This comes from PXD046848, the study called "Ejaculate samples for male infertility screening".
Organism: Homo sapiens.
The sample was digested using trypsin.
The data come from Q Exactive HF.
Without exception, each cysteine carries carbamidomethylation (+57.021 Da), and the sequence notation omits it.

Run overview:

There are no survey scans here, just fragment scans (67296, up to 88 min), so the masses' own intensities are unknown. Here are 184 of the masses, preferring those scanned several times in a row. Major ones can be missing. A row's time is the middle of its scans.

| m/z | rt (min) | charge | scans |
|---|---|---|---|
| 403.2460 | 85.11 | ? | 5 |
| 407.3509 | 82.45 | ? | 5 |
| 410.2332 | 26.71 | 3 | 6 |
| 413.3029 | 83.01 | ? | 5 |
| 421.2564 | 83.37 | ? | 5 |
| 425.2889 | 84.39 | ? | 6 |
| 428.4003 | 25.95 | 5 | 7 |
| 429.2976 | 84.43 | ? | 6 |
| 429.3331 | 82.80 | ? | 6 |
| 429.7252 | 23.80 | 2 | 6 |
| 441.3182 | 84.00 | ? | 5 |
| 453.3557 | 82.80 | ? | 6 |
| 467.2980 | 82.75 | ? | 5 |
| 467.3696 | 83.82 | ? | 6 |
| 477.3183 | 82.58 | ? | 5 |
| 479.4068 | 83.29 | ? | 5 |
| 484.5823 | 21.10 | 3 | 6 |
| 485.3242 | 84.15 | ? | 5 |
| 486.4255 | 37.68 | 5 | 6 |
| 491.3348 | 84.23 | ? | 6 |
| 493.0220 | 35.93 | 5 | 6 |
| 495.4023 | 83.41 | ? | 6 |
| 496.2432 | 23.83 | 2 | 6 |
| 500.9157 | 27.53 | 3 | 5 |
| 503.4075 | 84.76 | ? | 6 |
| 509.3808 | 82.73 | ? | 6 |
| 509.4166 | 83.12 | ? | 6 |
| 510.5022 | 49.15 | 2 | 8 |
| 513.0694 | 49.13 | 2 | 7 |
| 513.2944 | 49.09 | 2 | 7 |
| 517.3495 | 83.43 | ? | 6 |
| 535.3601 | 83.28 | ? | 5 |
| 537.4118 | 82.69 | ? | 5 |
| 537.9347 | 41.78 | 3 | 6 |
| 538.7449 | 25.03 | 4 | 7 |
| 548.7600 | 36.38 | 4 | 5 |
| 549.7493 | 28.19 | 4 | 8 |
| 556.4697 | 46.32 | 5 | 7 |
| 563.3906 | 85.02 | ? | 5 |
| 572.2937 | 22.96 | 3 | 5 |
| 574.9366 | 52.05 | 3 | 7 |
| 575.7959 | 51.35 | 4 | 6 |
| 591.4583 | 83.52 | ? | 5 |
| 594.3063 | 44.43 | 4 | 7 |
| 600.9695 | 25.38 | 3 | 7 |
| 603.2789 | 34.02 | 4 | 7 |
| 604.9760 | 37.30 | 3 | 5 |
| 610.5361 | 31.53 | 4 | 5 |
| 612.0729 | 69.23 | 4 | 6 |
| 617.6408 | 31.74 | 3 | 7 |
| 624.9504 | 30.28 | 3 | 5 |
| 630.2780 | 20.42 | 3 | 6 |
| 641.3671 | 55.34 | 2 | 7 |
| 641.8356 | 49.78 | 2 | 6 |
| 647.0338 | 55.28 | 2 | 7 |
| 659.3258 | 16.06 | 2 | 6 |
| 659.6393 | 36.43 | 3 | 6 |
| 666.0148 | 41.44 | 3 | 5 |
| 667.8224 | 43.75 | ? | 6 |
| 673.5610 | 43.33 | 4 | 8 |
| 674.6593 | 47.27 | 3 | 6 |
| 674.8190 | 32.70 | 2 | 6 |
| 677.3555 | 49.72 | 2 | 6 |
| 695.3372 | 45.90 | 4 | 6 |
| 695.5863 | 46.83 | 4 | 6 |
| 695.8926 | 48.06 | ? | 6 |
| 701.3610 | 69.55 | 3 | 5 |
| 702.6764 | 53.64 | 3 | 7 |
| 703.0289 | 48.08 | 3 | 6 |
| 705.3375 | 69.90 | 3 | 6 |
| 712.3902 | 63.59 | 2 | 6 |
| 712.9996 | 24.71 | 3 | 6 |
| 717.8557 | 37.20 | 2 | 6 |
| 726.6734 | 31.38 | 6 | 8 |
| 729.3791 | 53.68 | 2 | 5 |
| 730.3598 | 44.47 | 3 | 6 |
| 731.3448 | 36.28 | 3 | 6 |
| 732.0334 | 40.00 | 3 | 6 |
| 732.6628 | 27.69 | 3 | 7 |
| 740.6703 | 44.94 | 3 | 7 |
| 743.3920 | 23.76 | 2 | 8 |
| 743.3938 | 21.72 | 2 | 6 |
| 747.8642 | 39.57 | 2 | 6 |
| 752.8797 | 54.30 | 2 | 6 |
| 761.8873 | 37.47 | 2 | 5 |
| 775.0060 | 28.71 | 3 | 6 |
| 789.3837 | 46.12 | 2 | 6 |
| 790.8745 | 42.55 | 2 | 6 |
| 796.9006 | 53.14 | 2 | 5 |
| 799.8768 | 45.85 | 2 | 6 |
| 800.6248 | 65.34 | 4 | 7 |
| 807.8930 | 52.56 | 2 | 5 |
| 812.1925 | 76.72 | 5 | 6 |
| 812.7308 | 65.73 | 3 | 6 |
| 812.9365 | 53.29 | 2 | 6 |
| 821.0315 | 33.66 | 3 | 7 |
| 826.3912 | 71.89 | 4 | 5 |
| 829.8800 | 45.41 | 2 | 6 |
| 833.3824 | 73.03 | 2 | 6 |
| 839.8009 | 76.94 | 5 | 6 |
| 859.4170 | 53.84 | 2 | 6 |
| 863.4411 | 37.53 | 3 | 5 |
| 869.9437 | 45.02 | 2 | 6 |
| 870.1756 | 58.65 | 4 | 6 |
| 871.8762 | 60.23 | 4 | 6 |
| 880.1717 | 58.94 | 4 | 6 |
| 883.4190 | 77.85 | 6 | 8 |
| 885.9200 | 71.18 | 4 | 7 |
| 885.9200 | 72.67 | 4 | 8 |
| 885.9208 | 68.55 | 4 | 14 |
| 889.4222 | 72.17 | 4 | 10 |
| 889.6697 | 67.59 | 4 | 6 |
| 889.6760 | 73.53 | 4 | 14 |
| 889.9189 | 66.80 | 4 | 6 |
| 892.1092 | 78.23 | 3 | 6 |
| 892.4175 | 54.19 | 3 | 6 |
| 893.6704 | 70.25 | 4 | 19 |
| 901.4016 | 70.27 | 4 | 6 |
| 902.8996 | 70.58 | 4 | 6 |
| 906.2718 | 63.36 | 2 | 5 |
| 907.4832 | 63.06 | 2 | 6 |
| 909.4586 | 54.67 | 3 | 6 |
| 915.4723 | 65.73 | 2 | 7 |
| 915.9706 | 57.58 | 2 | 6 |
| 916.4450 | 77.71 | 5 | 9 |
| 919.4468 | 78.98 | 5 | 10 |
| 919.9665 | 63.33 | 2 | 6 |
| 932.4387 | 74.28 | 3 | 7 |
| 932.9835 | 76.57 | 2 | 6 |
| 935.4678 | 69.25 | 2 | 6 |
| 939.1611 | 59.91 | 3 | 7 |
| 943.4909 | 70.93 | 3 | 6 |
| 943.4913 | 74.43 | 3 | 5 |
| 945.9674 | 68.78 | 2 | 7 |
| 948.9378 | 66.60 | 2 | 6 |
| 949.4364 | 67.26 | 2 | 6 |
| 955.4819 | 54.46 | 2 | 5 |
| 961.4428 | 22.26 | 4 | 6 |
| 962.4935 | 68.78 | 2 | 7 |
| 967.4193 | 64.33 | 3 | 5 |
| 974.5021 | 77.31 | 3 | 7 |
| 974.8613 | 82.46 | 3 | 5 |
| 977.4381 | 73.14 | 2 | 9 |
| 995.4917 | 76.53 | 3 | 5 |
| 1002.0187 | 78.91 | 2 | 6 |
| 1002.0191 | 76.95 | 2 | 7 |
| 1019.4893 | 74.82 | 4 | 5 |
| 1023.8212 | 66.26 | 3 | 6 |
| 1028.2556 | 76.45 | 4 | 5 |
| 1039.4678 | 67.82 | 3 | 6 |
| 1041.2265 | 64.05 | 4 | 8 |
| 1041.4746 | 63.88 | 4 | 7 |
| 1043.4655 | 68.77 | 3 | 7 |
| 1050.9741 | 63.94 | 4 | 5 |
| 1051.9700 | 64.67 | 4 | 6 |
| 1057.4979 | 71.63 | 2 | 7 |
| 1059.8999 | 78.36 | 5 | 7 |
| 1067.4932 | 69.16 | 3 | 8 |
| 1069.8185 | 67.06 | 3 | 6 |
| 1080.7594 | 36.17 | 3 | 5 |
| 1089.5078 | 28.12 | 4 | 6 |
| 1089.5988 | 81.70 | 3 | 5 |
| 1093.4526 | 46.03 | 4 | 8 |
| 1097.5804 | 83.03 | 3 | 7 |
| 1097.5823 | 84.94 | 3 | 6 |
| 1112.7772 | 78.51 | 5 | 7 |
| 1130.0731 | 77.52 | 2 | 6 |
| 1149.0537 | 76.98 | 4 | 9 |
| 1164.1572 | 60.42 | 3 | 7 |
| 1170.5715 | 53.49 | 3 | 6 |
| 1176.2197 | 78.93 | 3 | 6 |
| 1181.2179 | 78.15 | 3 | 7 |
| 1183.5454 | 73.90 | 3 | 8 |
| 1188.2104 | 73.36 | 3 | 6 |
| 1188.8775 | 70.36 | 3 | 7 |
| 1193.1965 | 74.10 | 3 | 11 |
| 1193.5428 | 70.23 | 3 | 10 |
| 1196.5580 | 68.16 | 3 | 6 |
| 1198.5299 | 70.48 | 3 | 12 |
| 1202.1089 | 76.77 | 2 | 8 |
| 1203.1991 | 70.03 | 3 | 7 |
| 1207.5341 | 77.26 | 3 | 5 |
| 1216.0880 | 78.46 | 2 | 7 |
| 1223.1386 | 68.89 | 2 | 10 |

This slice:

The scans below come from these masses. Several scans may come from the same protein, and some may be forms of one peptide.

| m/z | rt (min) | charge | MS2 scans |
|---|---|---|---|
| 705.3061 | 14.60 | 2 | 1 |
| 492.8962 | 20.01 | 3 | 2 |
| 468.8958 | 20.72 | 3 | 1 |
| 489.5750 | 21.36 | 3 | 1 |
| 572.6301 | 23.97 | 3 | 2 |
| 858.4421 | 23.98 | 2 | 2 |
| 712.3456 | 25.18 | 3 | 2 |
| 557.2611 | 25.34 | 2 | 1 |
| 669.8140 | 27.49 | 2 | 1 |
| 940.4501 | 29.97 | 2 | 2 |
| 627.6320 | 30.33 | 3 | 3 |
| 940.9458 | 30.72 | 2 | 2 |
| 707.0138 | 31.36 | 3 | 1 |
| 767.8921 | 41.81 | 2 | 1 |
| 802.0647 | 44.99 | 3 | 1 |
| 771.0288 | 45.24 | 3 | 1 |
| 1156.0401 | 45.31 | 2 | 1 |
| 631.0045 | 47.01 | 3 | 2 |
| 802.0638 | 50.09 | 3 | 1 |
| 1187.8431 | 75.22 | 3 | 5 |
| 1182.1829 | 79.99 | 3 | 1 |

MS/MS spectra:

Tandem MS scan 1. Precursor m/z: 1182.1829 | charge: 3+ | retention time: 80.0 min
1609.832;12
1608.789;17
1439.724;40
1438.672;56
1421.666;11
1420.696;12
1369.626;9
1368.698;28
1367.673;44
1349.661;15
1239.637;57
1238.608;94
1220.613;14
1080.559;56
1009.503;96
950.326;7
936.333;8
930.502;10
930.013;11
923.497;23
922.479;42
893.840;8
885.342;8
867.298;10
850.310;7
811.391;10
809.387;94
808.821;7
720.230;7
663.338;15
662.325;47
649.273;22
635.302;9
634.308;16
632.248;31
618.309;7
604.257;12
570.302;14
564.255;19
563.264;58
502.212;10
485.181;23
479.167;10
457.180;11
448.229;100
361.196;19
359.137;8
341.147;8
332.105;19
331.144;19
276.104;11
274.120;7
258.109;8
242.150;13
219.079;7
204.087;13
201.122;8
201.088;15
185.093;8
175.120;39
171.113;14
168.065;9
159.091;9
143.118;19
Rank 1: GLCGNFN(+0.98)GDTTDDFTTSMGIAEGTASLFVDSWR as its M+1 isotope
Posterior probability: 80%
Also possible: GLCGNFNGDTTDDFTTSMGIAEGTASLFVDSWR as its M+2 isotope - 5%
Annotated peaks, assuming the first: {"448.229": "y3+", "1009.503": "y8+", "1238.608": "y11+", "809.387": "y6+", "563.264": "y4+", "1080.559": "y9+", "1438.672": "y13+", "662.325": "y5+", "1367.673": "y12+", "922.479": "y7+", "175.120": "y1+", "632.248": "b6-NH3+", "485.181": "b5-NH3+", "649.273": "b6+", "361.196": "y2+", "331.144": "b3+", "332.105": "int. CGN", "143.118": "a2+", "1608.789": "y15+", "201.088": "int. AE", "1349.661": "y12-H2O+", "171.113": "b2+", "1220.613": "y11-H2O+", "242.150": "int. GIA", "1420.696": "y13-H2O+", "1421.666": "y13-NH3+", "479.167": "int. CGNF", "502.212": "b5+", "159.091": "imm W", "936.333": "b9+", "258.109": "int. AEG", "201.122": "int. SL", "219.079": "int. SM", "274.120": "int. LC"}

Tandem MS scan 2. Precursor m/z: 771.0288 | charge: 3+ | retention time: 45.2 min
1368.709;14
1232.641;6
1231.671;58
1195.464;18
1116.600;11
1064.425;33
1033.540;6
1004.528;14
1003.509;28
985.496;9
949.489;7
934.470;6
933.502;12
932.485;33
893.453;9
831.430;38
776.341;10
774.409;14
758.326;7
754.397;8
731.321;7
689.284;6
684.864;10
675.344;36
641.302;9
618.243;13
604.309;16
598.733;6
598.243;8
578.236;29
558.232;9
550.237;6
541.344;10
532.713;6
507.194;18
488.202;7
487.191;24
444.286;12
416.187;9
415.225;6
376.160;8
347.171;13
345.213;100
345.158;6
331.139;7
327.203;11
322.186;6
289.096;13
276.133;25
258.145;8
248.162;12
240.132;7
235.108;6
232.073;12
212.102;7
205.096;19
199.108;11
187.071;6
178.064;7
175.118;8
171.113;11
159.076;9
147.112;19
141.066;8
Rank 1: FGAACAPTCQMLATGVACVPTK
Posterior probability: 99%
Annotated peaks: {"345.213": "y3+", "831.430": "y8+", "675.344": "y6+", "1064.425": "b10+", "932.485": "y9+", "578.236": "b6+", "1003.509": "y10+", "276.133": "b3+", "205.096": "b2+", "147.112": "y1+", "1195.464": "b11+", "507.194": "b5+", "604.309": "y5+", "774.409": "y7+", "347.171": "b4+", "289.096": "int. CQ", "444.286": "y4+", "232.073": "int. AC", "248.162": "y2+", "199.108": "int. PT", "171.113": "int. VA", "327.203": "y3-H2O+", "1116.600": "y11+", "776.341": "b8+", "985.496": "y10-H2O+", "159.076": "int. TG", "258.145": "int. TGV", "141.066": "int. TG-H2O", "731.321": "int. PTCQML", "240.132": "int. TGV-H2O", "758.326": "b8-H2O+"}

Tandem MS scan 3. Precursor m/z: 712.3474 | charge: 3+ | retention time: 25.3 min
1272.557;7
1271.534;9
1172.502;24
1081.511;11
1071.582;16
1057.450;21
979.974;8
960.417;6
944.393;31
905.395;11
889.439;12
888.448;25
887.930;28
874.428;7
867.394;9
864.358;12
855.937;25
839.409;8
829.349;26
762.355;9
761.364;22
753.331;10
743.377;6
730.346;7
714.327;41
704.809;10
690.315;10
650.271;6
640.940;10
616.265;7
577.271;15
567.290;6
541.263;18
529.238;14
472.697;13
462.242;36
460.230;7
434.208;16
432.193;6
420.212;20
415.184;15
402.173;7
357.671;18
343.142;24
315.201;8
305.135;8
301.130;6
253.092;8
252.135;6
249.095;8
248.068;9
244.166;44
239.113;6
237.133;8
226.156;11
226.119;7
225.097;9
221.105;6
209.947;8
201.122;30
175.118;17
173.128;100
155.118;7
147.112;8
Rank 1: LSCPQRPQM(+15.99)FLASCQAPK
Posterior probability: 99%
Annotated peaks: {"173.128": "a2+", "244.166": "y2+", "201.122": "b2+", "887.930": "y15++", "855.937": "y15-CH4SO++", "343.142": "b3-H2O+", "761.364": "y7+", "420.212": "b7++", "226.156": "y2-H2O+", "690.315": "y6+", "839.409": "b7+", "315.201": "y3+", "147.112": "y1+", "874.428": "y8+"}

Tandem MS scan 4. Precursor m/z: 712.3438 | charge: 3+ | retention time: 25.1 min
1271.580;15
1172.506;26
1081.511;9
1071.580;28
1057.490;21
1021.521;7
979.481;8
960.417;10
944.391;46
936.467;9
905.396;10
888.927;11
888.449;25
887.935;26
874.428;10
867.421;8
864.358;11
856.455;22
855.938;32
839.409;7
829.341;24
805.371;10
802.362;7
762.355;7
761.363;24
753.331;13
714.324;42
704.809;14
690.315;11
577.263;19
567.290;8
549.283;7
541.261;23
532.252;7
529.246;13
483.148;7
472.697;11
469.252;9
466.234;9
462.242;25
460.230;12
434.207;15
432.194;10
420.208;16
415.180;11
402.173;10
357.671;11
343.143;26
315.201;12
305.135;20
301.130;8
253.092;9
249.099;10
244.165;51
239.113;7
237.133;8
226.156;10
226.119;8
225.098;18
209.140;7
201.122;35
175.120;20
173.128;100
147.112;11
The same precursor as scan 3 and at about the same time. The peaks in common include that scan's b7++, y1+, y2+, y3+, y6+, y7+, y8+ and y15++.
Rank 1: LSCPQRPQM(+15.99)FLASCQAPK
Posterior probability: 99%
Annotated peaks: {"173.128": "a2+", "244.165": "y2+", "201.122": "b2+", "855.938": "y15-CH4SO++", "343.143": "b3-H2O+", "887.935": "y15++", "761.363": "y7+", "420.208": "b7++", "315.201": "y3+", "690.315": "y6+", "147.112": "y1+", "226.156": "y2-H2O+", "874.428": "y8+", "839.409": "b7+", "1021.521": "y9+"}

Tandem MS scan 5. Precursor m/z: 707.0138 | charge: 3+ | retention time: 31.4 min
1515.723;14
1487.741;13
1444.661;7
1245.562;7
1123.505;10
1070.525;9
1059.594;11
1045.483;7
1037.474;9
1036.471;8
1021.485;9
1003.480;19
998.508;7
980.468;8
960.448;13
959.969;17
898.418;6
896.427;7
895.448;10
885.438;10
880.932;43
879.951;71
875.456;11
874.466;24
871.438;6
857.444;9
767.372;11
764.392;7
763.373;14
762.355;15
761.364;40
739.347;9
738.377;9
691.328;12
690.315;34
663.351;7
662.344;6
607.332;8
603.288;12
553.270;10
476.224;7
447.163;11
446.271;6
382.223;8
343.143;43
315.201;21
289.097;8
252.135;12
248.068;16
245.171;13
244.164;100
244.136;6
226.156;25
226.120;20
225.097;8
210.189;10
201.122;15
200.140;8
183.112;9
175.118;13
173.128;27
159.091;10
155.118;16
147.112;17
Against scan 4, this peptide measures about 15.99 Da lighter. The peaks in common include scan 4's b2+, y1+, y2+, y3+, y6+ and y7+. Moved by the same mass, divided by the ion's charge: that scan's y15++ to 879.951.
Rank 1: LSCPQRPQMFLASCQAPK
Posterior probability: 99%
Annotated peaks: {"244.164": "y2+", "879.951": "y15++", "343.143": "b3-H2O+", "761.364": "y7+", "690.315": "y6+", "173.128": "a2+", "226.156": "y2-H2O+", "315.201": "y3+", "1003.480": "y17++", "147.112": "y1+", "959.969": "y16++", "248.068": "int. SC", "201.122": "b2+", "1515.723": "y13-H2O+", "603.288": "y5+", "447.163": "int. ASCQ", "767.372": "y13++", "183.112": "b2-H2O+", "289.097": "int. CQ", "607.332": "int. PQRPQ", "1245.562": "b10+", "871.438": "y15-NH3++"}

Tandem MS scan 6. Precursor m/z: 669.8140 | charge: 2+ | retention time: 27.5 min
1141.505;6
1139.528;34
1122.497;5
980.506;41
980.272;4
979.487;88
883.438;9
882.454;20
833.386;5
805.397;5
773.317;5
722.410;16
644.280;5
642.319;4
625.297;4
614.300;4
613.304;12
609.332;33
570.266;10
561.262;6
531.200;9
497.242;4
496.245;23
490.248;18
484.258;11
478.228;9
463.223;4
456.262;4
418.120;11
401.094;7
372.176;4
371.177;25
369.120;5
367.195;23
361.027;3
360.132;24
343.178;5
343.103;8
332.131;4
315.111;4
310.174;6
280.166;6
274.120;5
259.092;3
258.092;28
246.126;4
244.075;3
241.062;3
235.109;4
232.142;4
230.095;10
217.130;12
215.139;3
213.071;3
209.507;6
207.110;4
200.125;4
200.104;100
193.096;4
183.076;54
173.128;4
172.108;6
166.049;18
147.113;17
Rank 1: AQCPCILEGYK
Posterior probability: 99%
Annotated peaks: {"200.104": "b2+", "979.487": "y8+", "183.076": "b2-NH3+", "1139.528": "y9+", "609.332": "y5+", "258.092": "int. CP", "371.177": "int. PCI", "360.132": "b3+", "496.245": "y4+", "367.195": "y3+", "882.454": "y7+", "490.248": "y8++", "147.113": "y1+", "722.410": "y6+", "613.304": "int. PCILE", "484.258": "int. PCIL", "418.120": "int. CPC", "230.095": "int. CP-CO", "570.266": "y9++", "478.228": "y4-H2O+", "343.103": "b3-NH3+", "310.174": "y2+", "172.108": "a2+", "561.262": "y9-H2O++", "1122.497": "y9-NH3+", "274.120": "int. CI", "625.297": "y10-H2O++", "246.126": "int. CI-CO"}

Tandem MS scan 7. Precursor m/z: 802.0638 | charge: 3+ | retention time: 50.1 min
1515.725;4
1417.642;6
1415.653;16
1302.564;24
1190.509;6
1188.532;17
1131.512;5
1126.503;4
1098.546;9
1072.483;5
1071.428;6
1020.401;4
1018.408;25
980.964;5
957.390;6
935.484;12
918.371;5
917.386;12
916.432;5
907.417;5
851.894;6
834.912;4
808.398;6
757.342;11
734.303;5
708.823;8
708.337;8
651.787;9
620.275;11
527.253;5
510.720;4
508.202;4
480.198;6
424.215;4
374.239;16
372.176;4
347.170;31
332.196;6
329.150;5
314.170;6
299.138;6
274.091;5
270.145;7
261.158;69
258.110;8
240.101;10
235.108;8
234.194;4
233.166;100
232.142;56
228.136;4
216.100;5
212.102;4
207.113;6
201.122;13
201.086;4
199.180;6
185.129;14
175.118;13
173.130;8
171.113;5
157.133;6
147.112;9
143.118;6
Rank 1: FILAEQSTVINGITCHCIN(+0.98)GR
Posterior probability: 99%
Annotated peaks: {"233.166": "a2+", "261.158": "b2+", "232.142": "y2+", "347.170": "y3+", "1018.408": "y8+", "1302.564": "y11+", "1188.532": "y10+", "1415.653": "y12+", "374.239": "b3+", "185.129": "int. LA", "175.118": "y1+", "201.122": "int. TV", "917.386": "y7+", "620.275": "y5+", "757.342": "y6+", "651.787": "y11++", "258.110": "int. EQ", "708.337": "y12++", "173.130": "int. TV-CO", "157.133": "int. LA-CO", "143.118": "int. GI-CO", "314.170": "int. LAE", "808.398": "y14++", "851.894": "y15++", "907.417": "y16-NH3++", "216.100": "int. QS", "171.113": "int. GI", "1131.512": "y9+", "201.086": "int. AE", "228.136": "int. IN"}

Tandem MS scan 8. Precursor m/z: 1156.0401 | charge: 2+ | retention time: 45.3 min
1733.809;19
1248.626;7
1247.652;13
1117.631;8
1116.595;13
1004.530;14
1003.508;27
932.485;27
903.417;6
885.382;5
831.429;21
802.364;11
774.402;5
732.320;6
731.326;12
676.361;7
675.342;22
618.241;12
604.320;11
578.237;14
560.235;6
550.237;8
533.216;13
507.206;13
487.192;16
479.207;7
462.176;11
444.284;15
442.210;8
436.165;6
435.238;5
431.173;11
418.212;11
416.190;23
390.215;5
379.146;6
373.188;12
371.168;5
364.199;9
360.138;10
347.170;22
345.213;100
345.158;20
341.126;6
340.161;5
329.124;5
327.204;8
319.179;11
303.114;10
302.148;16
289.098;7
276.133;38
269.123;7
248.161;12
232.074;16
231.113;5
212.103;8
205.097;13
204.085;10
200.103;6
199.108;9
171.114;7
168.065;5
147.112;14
Same neutral mass as scan 2, in a different charge state and at about the same time. Recurring here: scan 2's y3+, y4+, y5+, y6+, y8+, y9+, y10+ and y11+.
Rank 1: FGAACAPTCQMLATGVACVPTK
Posterior probability: 99%
Annotated peaks: {"345.213": "y3+", "276.133": "b3+", "932.485": "y9+", "1003.508": "y10+", "347.170": "b4+", "675.342": "y6+", "831.429": "y8+", "1733.809": "y16+", "487.192": "int. PTCQ", "232.074": "int. AC", "444.284": "y4+", "578.237": "b6+", "147.112": "y1+", "1116.595": "y11+", "205.097": "b2+", "533.216": "int. CQML", "507.206": "b5+", "1247.652": "y12+", "373.188": "int. QML", "248.161": "y2+", "604.320": "y5+", "199.108": "int. PT", "327.204": "y3-H2O+", "479.207": "a5+", "289.098": "int. CQ", "171.114": "int. VA", "200.103": "int. GAA", "560.235": "b6-H2O+", "329.124": "int. CAP"}

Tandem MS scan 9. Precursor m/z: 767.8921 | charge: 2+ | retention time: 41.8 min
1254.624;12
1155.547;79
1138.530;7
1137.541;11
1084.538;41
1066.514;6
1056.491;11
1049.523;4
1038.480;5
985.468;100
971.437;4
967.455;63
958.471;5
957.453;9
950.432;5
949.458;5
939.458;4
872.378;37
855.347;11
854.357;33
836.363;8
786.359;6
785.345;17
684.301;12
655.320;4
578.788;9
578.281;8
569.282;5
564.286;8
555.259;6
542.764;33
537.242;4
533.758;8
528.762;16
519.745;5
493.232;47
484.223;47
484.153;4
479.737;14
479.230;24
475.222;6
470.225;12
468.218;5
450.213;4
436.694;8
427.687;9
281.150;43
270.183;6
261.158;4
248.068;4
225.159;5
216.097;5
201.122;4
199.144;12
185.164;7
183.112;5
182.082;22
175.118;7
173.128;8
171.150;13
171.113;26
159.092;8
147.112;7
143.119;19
Rank 1: SGVSHSETSLVAVVY
Posterior probability: 99%
Annotated peaks: {"985.468": "b10+", "1155.547": "b12+", "967.455": "b10-H2O+", "493.232": "b10++", "484.223": "b10-H2O++", "281.150": "y2+", "1084.538": "b11+", "872.378": "b9+", "542.764": "b11++", "854.357": "b9-H2O+", "171.113": "int. VA", "182.082": "y1+", "143.119": "int. VA-CO", "785.345": "b8+", "171.150": "int. VV-CO", "1254.624": "b13+", "684.301": "b7+", "199.144": "int. VV", "1137.541": "b12-H2O+", "427.687": "b9-H2O++", "173.128": "int. SL-CO", "436.694": "b9++", "533.758": "b11-H2O++", "578.281": "b12++", "1066.514": "b11-H2O+", "270.183": "int. VAV", "555.259": "b6+", "569.282": "b12-H2O++", "183.112": "int. SL-H2O", "468.218": "b5+", "201.122": "int. SL", "537.242": "b6-H2O+", "450.213": "b5-H2O+"}

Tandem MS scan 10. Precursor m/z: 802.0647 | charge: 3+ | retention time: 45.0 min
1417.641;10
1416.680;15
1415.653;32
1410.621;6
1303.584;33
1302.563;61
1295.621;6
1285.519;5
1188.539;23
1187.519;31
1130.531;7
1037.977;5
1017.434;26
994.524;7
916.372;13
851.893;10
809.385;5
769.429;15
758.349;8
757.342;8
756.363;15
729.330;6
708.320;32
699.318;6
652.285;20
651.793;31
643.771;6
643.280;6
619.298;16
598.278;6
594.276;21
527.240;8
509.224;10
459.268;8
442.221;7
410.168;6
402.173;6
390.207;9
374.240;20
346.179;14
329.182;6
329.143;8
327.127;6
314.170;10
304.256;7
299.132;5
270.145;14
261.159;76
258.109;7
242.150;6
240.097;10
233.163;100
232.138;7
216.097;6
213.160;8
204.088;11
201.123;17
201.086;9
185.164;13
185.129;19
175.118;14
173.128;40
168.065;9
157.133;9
Same precursor as scan 7, but 5 min earlier. A modification may sit on another residue here, which would move the fragments between the two sites. Recurring here: that scan's b3+, y1+, y2+, y11+, y11++, y12+, y12++ and y15++.
Rank 1: FILAEQSTVIN(+0.98)GITCHCINGR
Posterior probability: 98%
Annotated peaks: {"233.163": "a2+", "261.159": "b2+", "1302.563": "y11+", "173.128": "int. TV-CO", "708.320": "y12++", "1415.653": "y12+", "651.793": "y11++", "1187.519": "y10+", "1017.434": "y8+", "594.276": "y10++", "374.240": "b3+", "185.129": "int. LA", "201.123": "int. TV", "619.298": "y5+", "756.363": "y6+", "346.179": "y3+", "175.118": "y1+", "185.164": "int. VI-CO", "916.372": "y7+", "851.893": "y15++", "509.224": "y8++", "314.170": "int. LAE", "240.097": "int. EQ-H2O", "201.086": "int. AE", "157.133": "int. LA-CO", "213.160": "int. VI", "459.268": "y4+", "329.143": "int. AEQ", "258.109": "int. EQ", "1130.531": "y9+", "232.138": "y2+", "699.318": "y12-H2O++", "216.097": "int. QS", "643.280": "y11-NH3++", "1285.519": "y11-NH3+"}

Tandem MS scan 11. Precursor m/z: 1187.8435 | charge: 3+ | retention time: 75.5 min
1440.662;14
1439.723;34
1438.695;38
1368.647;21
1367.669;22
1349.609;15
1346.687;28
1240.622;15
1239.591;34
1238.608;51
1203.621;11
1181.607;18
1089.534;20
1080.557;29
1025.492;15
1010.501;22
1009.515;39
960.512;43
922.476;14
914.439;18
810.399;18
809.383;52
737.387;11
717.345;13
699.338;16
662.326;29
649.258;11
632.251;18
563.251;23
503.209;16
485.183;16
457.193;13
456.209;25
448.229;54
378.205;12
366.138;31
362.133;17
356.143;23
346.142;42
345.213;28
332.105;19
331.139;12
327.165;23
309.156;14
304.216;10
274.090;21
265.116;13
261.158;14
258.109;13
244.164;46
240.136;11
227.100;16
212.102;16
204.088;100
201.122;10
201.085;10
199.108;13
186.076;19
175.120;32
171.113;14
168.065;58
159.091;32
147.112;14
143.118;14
Rank 1: GLCGNFN(+0.98)GDTTDDFTTSM(+15.99)GIAEGTASLFVDSWR as its M+2 isotope
Posterior probability: 70%
Also possible: GLCGN(+0.98)FNGDTTDDFTTSM(+15.99)GIAEGTASLFVDSWR as its M+2 isotope - 10%; GLCGNFNGDTTDDFTTSM(+15.99)GIAEGTASLFVDSWR as its M+3 isotope - 5%
Annotated peaks, assuming the first: {"448.229": "y3+", "809.383": "y6+", "1238.608": "y11+", "1009.515": "y8+", "1438.695": "y13+", "175.120": "y1+", "159.091": "imm W", "1080.557": "y9+", "662.326": "y5+", "563.251": "y4+", "1367.669": "y12+", "332.105": "int. CGN", "1181.607": "y10+", "632.251": "b6-NH3+", "485.183": "b5-NH3+", "171.113": "b2+", "922.476": "y7+", "143.118": "a2+", "258.109": "int. AEG", "331.139": "b3+"}

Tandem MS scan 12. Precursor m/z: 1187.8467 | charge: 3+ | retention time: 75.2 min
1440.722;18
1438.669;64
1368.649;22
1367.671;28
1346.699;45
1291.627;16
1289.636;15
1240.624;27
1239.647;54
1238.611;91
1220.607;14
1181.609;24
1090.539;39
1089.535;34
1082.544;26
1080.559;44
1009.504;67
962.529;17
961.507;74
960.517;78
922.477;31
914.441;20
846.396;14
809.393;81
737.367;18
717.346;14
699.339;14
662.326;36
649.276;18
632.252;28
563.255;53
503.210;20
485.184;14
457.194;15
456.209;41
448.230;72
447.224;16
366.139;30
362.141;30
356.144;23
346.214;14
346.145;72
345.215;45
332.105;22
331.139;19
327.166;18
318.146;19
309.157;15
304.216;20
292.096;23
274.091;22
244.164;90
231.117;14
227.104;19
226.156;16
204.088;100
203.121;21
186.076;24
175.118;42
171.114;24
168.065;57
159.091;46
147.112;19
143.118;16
Rank 1: GLCGNFN(+0.98)GDTTDDFTTSM(+15.99)GIAEGTASLFVDSWR as its M+2 isotope
Posterior probability: 80%
Also possible: GLCGNFNGDTTDDFTTSM(+15.99)GIAEGTASLFVDSWR as its M+3 isotope - 5%
Annotated peaks, assuming the first: {"1238.611": "y11+", "809.393": "y6+", "448.230": "y3+", "1009.504": "y8+", "1438.669": "y13+", "563.255": "y4+", "159.091": "imm W", "1080.559": "y9+", "175.118": "y1+", "662.326": "y5+", "922.477": "y7+", "1367.671": "y12+", "632.252": "b6-NH3+", "171.114": "b2+", "1181.609": "y10+", "292.096": "int. SM(+15.99)G", "331.139": "b3+", "318.146": "int. M(+15.99)GI", "649.276": "b6+", "143.118": "a2+", "485.184": "b5-NH3+", "1220.607": "y11-H2O+"}

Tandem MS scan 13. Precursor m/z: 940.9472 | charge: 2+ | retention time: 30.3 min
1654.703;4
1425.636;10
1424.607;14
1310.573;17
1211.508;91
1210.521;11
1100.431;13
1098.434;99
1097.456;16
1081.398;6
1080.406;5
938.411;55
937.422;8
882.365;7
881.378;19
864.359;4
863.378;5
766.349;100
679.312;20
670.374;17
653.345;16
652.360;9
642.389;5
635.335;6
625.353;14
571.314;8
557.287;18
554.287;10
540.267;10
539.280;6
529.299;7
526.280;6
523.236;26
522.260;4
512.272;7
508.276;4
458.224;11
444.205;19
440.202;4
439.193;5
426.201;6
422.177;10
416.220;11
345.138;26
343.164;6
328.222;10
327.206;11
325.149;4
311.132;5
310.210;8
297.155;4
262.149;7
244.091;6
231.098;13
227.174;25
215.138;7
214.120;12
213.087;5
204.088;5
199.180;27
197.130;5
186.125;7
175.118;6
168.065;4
Rank 1: ILTENVICGN(+0.98)SGVTCSR
Posterior probability: 99%
Annotated peaks: {"766.349": "y7+", "1098.434": "y10+", "1211.508": "y11+", "938.411": "y9+", "199.180": "a2+", "345.138": "int. TEN", "523.236": "y4+", "227.174": "b2+", "679.312": "y6+", "444.205": "int. TENV", "881.378": "y8+", "670.374": "b6+", "1310.573": "y12+", "653.345": "b6-NH3+", "1424.607": "y13+", "231.098": "int. TE", "458.224": "int. LTEN", "328.222": "b3+", "422.177": "y3+", "554.287": "b5-NH3+", "652.360": "b6-H2O+", "310.210": "b3-H2O+", "571.314": "b5+", "215.138": "int. LT", "262.149": "y2+", "244.091": "int. EN", "175.118": "y1+", "1081.398": "y10-NH3+", "1080.406": "y10-H2O+", "197.130": "int. LT-H2O", "863.378": "y8-H2O+", "213.087": "int. TE-H2O", "1654.703": "y15+", "864.359": "y8-NH3+"}

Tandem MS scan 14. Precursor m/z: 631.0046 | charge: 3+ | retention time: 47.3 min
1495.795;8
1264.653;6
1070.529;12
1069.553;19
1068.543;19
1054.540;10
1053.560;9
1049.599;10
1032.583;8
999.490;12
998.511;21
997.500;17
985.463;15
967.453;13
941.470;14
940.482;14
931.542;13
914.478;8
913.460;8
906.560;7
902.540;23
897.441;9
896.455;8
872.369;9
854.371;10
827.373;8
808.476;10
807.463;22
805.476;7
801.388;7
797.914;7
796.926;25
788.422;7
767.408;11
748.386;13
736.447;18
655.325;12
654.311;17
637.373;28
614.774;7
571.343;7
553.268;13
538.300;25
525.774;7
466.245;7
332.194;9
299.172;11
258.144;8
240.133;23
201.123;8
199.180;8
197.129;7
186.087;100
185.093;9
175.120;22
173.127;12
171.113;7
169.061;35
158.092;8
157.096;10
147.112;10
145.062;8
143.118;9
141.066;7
Compared with scan 9, the neutral mass is about 356.22 Da heavier. The peaks in common include scan 9's b9+ and b10+. Moved by the same mass: scan 9's y1+ to 538.300 (y4+ here), y2+ to 637.373 (y5+ here).
Rank 1: SGVSHSETSLVAVVYLSR
Posterior probability: 90%
Annotated peaks: {"637.373": "y5+", "538.300": "y4+", "807.463": "y7+", "175.120": "y1+", "736.447": "y6+", "985.463": "b10+", "967.453": "b10-H2O+", "854.371": "b9-H2O+", "872.369": "b9+", "145.062": "b2+", "158.092": "y1-NH3+", "906.560": "y8+"}
Likely co-fragmented peptide: GSILDAMRPQQLHATEITSSGFR (4+, m/z 629.57): b3+ 258.144, y4+ 466.245, y7+ 767.408, y8+ 896.455, y9+ 997.500, y10+ 1068.543, b10+ 1069.553

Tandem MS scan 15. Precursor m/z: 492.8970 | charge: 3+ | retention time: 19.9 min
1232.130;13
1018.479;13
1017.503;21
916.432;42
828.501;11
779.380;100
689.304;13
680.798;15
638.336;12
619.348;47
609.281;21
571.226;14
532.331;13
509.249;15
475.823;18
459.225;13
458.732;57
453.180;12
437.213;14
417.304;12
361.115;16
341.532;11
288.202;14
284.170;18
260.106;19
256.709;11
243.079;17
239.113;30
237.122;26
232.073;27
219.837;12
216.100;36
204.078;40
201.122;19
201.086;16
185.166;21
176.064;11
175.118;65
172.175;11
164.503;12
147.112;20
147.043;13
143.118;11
Rank 1: VCAETHCSMLLR
Posterior probability: 99%
Annotated peaks: {"779.380": "y6+", "175.118": "y1+", "458.732": "y7++", "619.348": "y5+", "916.432": "y7+", "204.078": "int. CA-CO", "239.113": "int. TH", "232.073": "int. CA", "609.281": "y10++", "1017.503": "y8+", "260.106": "b2+", "361.115": "int. CAE", "201.086": "int. AE", "509.249": "y8++", "680.798": "y11-NH3++", "288.202": "y2+", "689.304": "y11++", "532.331": "y4+"}

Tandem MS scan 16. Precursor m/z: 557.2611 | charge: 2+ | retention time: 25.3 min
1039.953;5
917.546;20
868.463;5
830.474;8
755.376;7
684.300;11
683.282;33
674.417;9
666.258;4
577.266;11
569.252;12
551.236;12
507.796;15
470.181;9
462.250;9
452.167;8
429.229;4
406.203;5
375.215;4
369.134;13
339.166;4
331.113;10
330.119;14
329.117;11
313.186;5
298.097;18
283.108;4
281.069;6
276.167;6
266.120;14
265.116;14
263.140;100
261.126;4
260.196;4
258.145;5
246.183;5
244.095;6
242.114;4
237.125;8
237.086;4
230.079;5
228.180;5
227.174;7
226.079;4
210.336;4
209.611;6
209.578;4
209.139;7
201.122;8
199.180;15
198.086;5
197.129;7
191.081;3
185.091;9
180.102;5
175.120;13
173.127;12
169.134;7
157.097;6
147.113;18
Rank 1: CHATVNPAPF
Posterior probability: 99%
Annotated peaks: {"263.140": "y2+", "683.282": "b6+", "298.097": "b2+", "369.134": "b3+", "551.236": "b5-H2O+", "569.252": "b5+", "470.181": "b4+", "452.167": "b4-H2O+", "666.258": "b6-NH3+"}

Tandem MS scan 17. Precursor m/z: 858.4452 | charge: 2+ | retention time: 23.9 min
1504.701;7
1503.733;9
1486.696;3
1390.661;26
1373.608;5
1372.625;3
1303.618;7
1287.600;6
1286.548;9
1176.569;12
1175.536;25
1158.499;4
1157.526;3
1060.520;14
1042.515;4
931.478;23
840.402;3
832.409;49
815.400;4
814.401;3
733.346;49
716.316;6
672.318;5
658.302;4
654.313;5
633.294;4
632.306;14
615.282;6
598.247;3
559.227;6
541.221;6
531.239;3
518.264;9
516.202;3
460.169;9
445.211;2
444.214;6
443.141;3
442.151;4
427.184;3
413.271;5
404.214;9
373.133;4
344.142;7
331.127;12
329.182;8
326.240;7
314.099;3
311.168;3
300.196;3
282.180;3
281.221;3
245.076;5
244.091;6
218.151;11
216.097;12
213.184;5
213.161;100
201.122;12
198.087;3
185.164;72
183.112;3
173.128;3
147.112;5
Rank 1: IVISQDEVVTNNGEAK
Posterior probability: 99%
Annotated peaks: {"213.161": "b2+", "185.164": "a2+", "733.346": "y7+", "832.409": "y8+", "1390.661": "y13+", "1175.536": "y11+", "931.478": "y9+", "632.306": "y6+", "1060.520": "y10+", "216.097": "int. SQ", "201.122": "y2-NH3+", "331.127": "int. SQD", "218.151": "y2+", "404.214": "y4+", "518.264": "y5+", "460.169": "int. SQDE", "1503.733": "y14+", "329.182": "y3-H2O+", "344.142": "int. DEV", "1303.618": "y12+", "326.240": "b3+", "716.316": "y7-NH3+", "244.091": "int. QD", "615.282": "y6-NH3+", "1373.608": "y13-NH3+", "147.112": "y1+", "413.271": "b4+", "245.076": "int. DE", "815.400": "y8-NH3+", "373.133": "int. QDE", "1042.515": "y10-H2O+", "814.401": "y8-H2O+", "1486.696": "y14-NH3+", "1372.625": "y13-H2O+", "1157.526": "y11-H2O+", "198.087": "int. SQ-H2O"}

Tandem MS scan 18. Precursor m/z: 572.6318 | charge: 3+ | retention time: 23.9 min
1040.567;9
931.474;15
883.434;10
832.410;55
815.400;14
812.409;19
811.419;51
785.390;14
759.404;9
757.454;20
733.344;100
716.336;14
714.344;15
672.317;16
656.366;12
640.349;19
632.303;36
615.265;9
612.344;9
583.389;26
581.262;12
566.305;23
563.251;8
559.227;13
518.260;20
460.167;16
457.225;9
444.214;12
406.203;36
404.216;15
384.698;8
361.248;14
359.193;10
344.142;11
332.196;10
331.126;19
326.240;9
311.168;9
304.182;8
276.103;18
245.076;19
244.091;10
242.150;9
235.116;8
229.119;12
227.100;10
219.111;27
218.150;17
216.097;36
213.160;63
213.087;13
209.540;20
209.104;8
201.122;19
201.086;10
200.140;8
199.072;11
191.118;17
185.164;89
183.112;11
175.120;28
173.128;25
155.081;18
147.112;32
Same neutral mass as scan 17, at another charge and at about the same time. Recurring here: scan 17's y1+, y2+, y4+, y5+, y6+, y7+, y8+ and y9+.
Rank 1: IVISQDEVVTNNGEAK
Posterior probability: 99%
Annotated peaks: {"733.344": "y7+", "185.164": "a2+", "213.160": "b2+", "832.410": "y8+", "632.303": "y6+", "216.097": "int. SQ", "147.112": "y1+", "518.260": "y5+", "331.126": "int. SQD", "245.076": "int. DE", "201.122": "y2-NH3+", "218.150": "y2+", "460.167": "int. SQDE", "931.474": "y9+", "404.216": "y4+", "815.400": "y8-NH3+", "785.390": "b7+", "656.366": "b6+", "229.119": "int. EV", "244.091": "int. QD", "201.086": "int. EA", "615.265": "y6-NH3+", "326.240": "b3+", "200.140": "y2-H2O+"}

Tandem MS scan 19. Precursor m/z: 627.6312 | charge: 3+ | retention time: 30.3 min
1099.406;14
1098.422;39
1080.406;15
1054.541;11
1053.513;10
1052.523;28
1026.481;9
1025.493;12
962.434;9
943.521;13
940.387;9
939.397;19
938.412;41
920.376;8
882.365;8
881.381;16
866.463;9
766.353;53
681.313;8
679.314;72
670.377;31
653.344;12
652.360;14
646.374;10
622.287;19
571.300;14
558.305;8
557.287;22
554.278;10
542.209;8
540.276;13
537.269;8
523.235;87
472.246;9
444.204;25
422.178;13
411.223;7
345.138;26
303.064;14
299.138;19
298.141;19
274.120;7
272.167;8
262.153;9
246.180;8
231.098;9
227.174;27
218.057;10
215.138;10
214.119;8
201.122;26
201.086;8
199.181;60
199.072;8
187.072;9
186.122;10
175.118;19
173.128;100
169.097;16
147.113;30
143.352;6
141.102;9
Same neutral mass as scan 13, at another charge and at about the same time. Recurring here: scan 13's y2+, y3+, y4+, y6+, y7+, y8+, y9+ and y10+.
Rank 1: ILTENVICGN(+0.98)SGVTCSR
Posterior probability: 99%
Annotated peaks: {"173.128": "int. VT-CO", "523.235": "y4+", "679.314": "y6+", "199.181": "a2+", "766.353": "y7+", "938.412": "y9+", "1098.422": "y10+", "670.377": "b6+", "227.174": "b2+", "345.138": "int. TEN", "201.122": "int. VT", "444.204": "int. TENV", "175.118": "y1+", "622.287": "y5+", "881.381": "y8+", "1080.406": "y10-H2O+", "571.300": "b5+", "652.360": "b6-H2O+", "422.178": "y3+", "653.344": "b6-NH3+", "215.138": "int. LT", "186.122": "int. NV-CO", "218.057": "int. CG", "554.278": "b5-NH3+", "262.153": "y2+", "231.098": "int. TE", "214.119": "int. NV", "920.376": "y9-H2O+", "274.120": "int. IC"}

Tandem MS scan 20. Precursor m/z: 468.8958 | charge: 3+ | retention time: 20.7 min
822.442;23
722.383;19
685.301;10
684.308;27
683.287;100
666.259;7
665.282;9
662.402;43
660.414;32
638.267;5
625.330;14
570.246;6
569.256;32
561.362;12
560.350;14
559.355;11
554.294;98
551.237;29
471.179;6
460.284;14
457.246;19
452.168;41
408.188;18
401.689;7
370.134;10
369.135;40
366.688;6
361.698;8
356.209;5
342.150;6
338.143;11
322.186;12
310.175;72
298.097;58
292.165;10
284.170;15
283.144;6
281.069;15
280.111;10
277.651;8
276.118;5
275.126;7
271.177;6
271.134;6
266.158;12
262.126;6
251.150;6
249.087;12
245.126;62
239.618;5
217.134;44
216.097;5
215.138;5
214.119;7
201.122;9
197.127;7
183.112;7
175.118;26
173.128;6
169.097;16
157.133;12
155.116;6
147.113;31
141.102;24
Against scan 16, the neutral mass is about 291.16 Da heavier. Recurring here: scan 16's b2+, b3+, b5+ and b6+. Moved by the same mass: scan 16's y2+ to 554.294 (y4+ here).
Rank 1: CHATVNPAPFYK
Posterior probability: 99%
Annotated peaks: {"683.287": "b6+", "554.294": "y4+", "310.175": "y2+", "245.126": "int. PF", "298.097": "b2+", "217.134": "int. PF-CO", "452.168": "b4-H2O+", "369.135": "b3+", "569.256": "b5+", "147.113": "y1+", "551.237": "b5-H2O+", "141.102": "int. PA-CO", "457.246": "y3+", "722.383": "y6+", "169.097": "int. PA", "625.330": "y5+", "292.165": "y2-H2O+", "665.282": "b6-H2O+", "201.122": "int. TV", "361.698": "y6++", "277.651": "y4++", "666.259": "b6-NH3+", "183.112": "int. TV-H2O", "214.119": "int. VN", "173.128": "int. TV-CO", "342.150": "b6++", "276.118": "b5-H2O++"}

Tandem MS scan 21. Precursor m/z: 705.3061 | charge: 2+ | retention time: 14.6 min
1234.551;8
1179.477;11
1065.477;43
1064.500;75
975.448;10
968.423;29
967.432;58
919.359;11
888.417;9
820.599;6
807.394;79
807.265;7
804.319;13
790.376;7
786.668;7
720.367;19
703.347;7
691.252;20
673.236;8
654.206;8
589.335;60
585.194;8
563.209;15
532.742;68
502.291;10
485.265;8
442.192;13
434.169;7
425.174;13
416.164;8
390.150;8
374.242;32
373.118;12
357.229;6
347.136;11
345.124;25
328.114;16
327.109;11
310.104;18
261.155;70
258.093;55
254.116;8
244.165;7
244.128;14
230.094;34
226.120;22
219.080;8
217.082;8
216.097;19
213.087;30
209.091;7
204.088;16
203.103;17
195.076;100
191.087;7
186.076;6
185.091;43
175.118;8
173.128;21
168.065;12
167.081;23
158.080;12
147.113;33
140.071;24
Rank 1: ETDPCSMSQLNK
Posterior probability: 99%
Annotated peaks: {"807.394": "y7+", "1064.500": "y9+", "261.155": "y2+", "532.742": "y9++", "589.335": "y5+", "967.432": "y8+", "147.113": "y1+", "374.242": "y3+", "213.087": "b2-H2O+", "345.124": "int. PCS", "691.252": "int. PCSMSQ", "720.367": "y6+", "216.097": "int. SQ", "203.103": "a2+", "328.114": "b3-H2O+", "244.128": "y2-NH3+", "425.174": "b4-H2O+", "373.118": "int. DPC", "347.136": "int. MSQ", "327.109": "int. PCS-H2O", "502.291": "y4+", "585.194": "b5-H2O+", "217.082": "int. TD", "485.265": "y4-NH3+", "219.080": "int. SM", "434.169": "int. SMSQ", "790.376": "y7-NH3+", "703.347": "y6-NH3+"}

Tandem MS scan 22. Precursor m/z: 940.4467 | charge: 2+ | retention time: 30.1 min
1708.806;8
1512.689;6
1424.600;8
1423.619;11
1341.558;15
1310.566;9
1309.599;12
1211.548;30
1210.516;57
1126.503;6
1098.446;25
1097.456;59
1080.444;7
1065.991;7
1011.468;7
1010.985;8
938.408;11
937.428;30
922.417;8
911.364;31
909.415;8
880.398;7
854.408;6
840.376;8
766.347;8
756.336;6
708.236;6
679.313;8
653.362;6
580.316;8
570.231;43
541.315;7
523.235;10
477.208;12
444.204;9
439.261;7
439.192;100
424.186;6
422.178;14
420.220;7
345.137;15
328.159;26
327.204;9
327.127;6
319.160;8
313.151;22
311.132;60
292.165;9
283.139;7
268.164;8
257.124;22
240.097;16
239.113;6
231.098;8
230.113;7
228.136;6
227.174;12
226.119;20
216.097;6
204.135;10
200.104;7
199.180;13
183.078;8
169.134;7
Against scan 19, the neutral mass is about 0.99 Da lighter. Shared peaks include scan 19's b2+, y3+, y4+, y6+ and y7+. Shifted by that mass: scan 19's y8+ to 880.398, y9+ to 937.428.
Rank 1: ILTENVICGNSGVTCSR
Posterior probability: 90%
Annotated peaks: {"1097.456": "y10+", "1210.516": "y11+", "937.428": "y9+", "345.137": "int. TEN", "422.178": "y3+", "199.180": "a2+", "1309.599": "y12+", "227.174": "b2+", "1423.619": "y13+", "523.235": "y4+", "327.204": "int. NVI", "444.204": "int. TENV", "766.347": "y7+", "679.313": "y6+", "439.261": "b4-H2O+", "880.398": "y8+", "327.127": "int. TEN-H2O", "653.362": "b6-NH3+"}

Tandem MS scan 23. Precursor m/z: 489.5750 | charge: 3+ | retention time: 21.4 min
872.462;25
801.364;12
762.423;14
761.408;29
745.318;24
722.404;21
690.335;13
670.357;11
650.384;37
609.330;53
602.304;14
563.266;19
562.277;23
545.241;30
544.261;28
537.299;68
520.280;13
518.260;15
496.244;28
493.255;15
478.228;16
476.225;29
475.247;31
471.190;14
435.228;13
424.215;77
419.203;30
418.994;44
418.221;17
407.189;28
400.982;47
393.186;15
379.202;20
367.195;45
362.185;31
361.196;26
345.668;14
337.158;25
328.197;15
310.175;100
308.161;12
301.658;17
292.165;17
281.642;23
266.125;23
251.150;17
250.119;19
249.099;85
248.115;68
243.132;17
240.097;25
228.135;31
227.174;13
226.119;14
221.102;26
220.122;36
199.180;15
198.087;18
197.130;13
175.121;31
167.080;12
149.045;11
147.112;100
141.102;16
Compared with scan 6, the neutral mass is about 128.09 Da heavier. The peaks in common include that scan's y1+, y2+, y3+, y4+, y5+ and y6+. Moved by the same mass: that scan's b2+ to 328.197 (b3+ here).
Rank 1: KAQCPCILEGYK
Posterior probability: 99%
Annotated peaks: {"147.112": "y1+", "310.175": "y2+", "609.330": "y5+", "367.195": "y3+", "496.244": "y4+", "745.318": "b6+", "722.404": "y6+", "292.165": "y2-H2O+", "478.228": "y4-H2O+", "328.197": "b3+"}

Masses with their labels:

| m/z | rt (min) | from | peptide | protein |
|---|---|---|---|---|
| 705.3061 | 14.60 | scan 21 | ETDPCSMSQLNK | MUC6 |
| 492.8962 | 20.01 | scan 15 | VCAETHCSMLLR | MUC6 |
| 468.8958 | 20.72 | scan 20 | CHATVNPAPFYK | MUC6 |
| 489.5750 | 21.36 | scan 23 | KAQCPCILEGYK | MUC6 |
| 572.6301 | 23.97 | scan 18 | IVISQDEVVTNNGEAK | MUC6 |
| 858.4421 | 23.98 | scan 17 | IVISQDEVVTNNGEAK | MUC6 |
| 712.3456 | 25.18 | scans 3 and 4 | LSCPQRPQM(+15.99)FLASCQAPK | MUC6 |
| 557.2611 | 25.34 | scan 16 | CHATVNPAPF | MUC6 |
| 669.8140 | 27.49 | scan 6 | AQCPCILEGYK | MUC6 |
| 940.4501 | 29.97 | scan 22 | ILTENVICGNSGVTCSR | MUC6 |
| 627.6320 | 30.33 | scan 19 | ILTENVICGN(+0.98)SGVTCSR | MUC6 |
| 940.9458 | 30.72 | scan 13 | ILTENVICGN(+0.98)SGVTCSR | MUC6 |
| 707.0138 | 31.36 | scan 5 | LSCPQRPQMFLASCQAPK | MUC6 |
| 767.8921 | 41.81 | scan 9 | SGVSHSETSLVAVVY | MUC6 |
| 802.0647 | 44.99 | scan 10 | FILAEQSTVIN(+0.98)GITCHCINGR | MUC6 |
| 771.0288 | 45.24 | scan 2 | FGAACAPTCQMLATGVACVPTK | MUC6 |
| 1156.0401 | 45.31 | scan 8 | FGAACAPTCQMLATGVACVPTK | MUC6 |
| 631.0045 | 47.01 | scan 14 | SGVSHSETSLVAVVYLSR | MUC6 |
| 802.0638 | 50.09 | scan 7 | FILAEQSTVINGITCHCIN(+0.98)GR | MUC6 |
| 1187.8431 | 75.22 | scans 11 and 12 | GLCGNFN(+0.98)GDTTDDFTTSM(+15.99)GIAEGTASLFVDSWR as its M+2 isotope (uncertain) | MUC6 |
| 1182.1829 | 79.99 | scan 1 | GLCGNFN(+0.98)GDTTDDFTTSMGIAEGTASLFVDSWR as its M+1 isotope (uncertain) | MUC6 |

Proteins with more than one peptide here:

- Scans 1, 2, 3, 4, 5, 6, 7, 8, 9, 10, 11, 12, 13, 14, 15, 16, 17, 18, 19, 20, 21, 22 and 23: 14 peptides of Mucin-6 (MUC6, Q6W4X9). These scans cover residues 442-459, 463-478, 531-563, 574-597, 605-616, 718-768, 781-802 and 910-926 of its 2439 residues.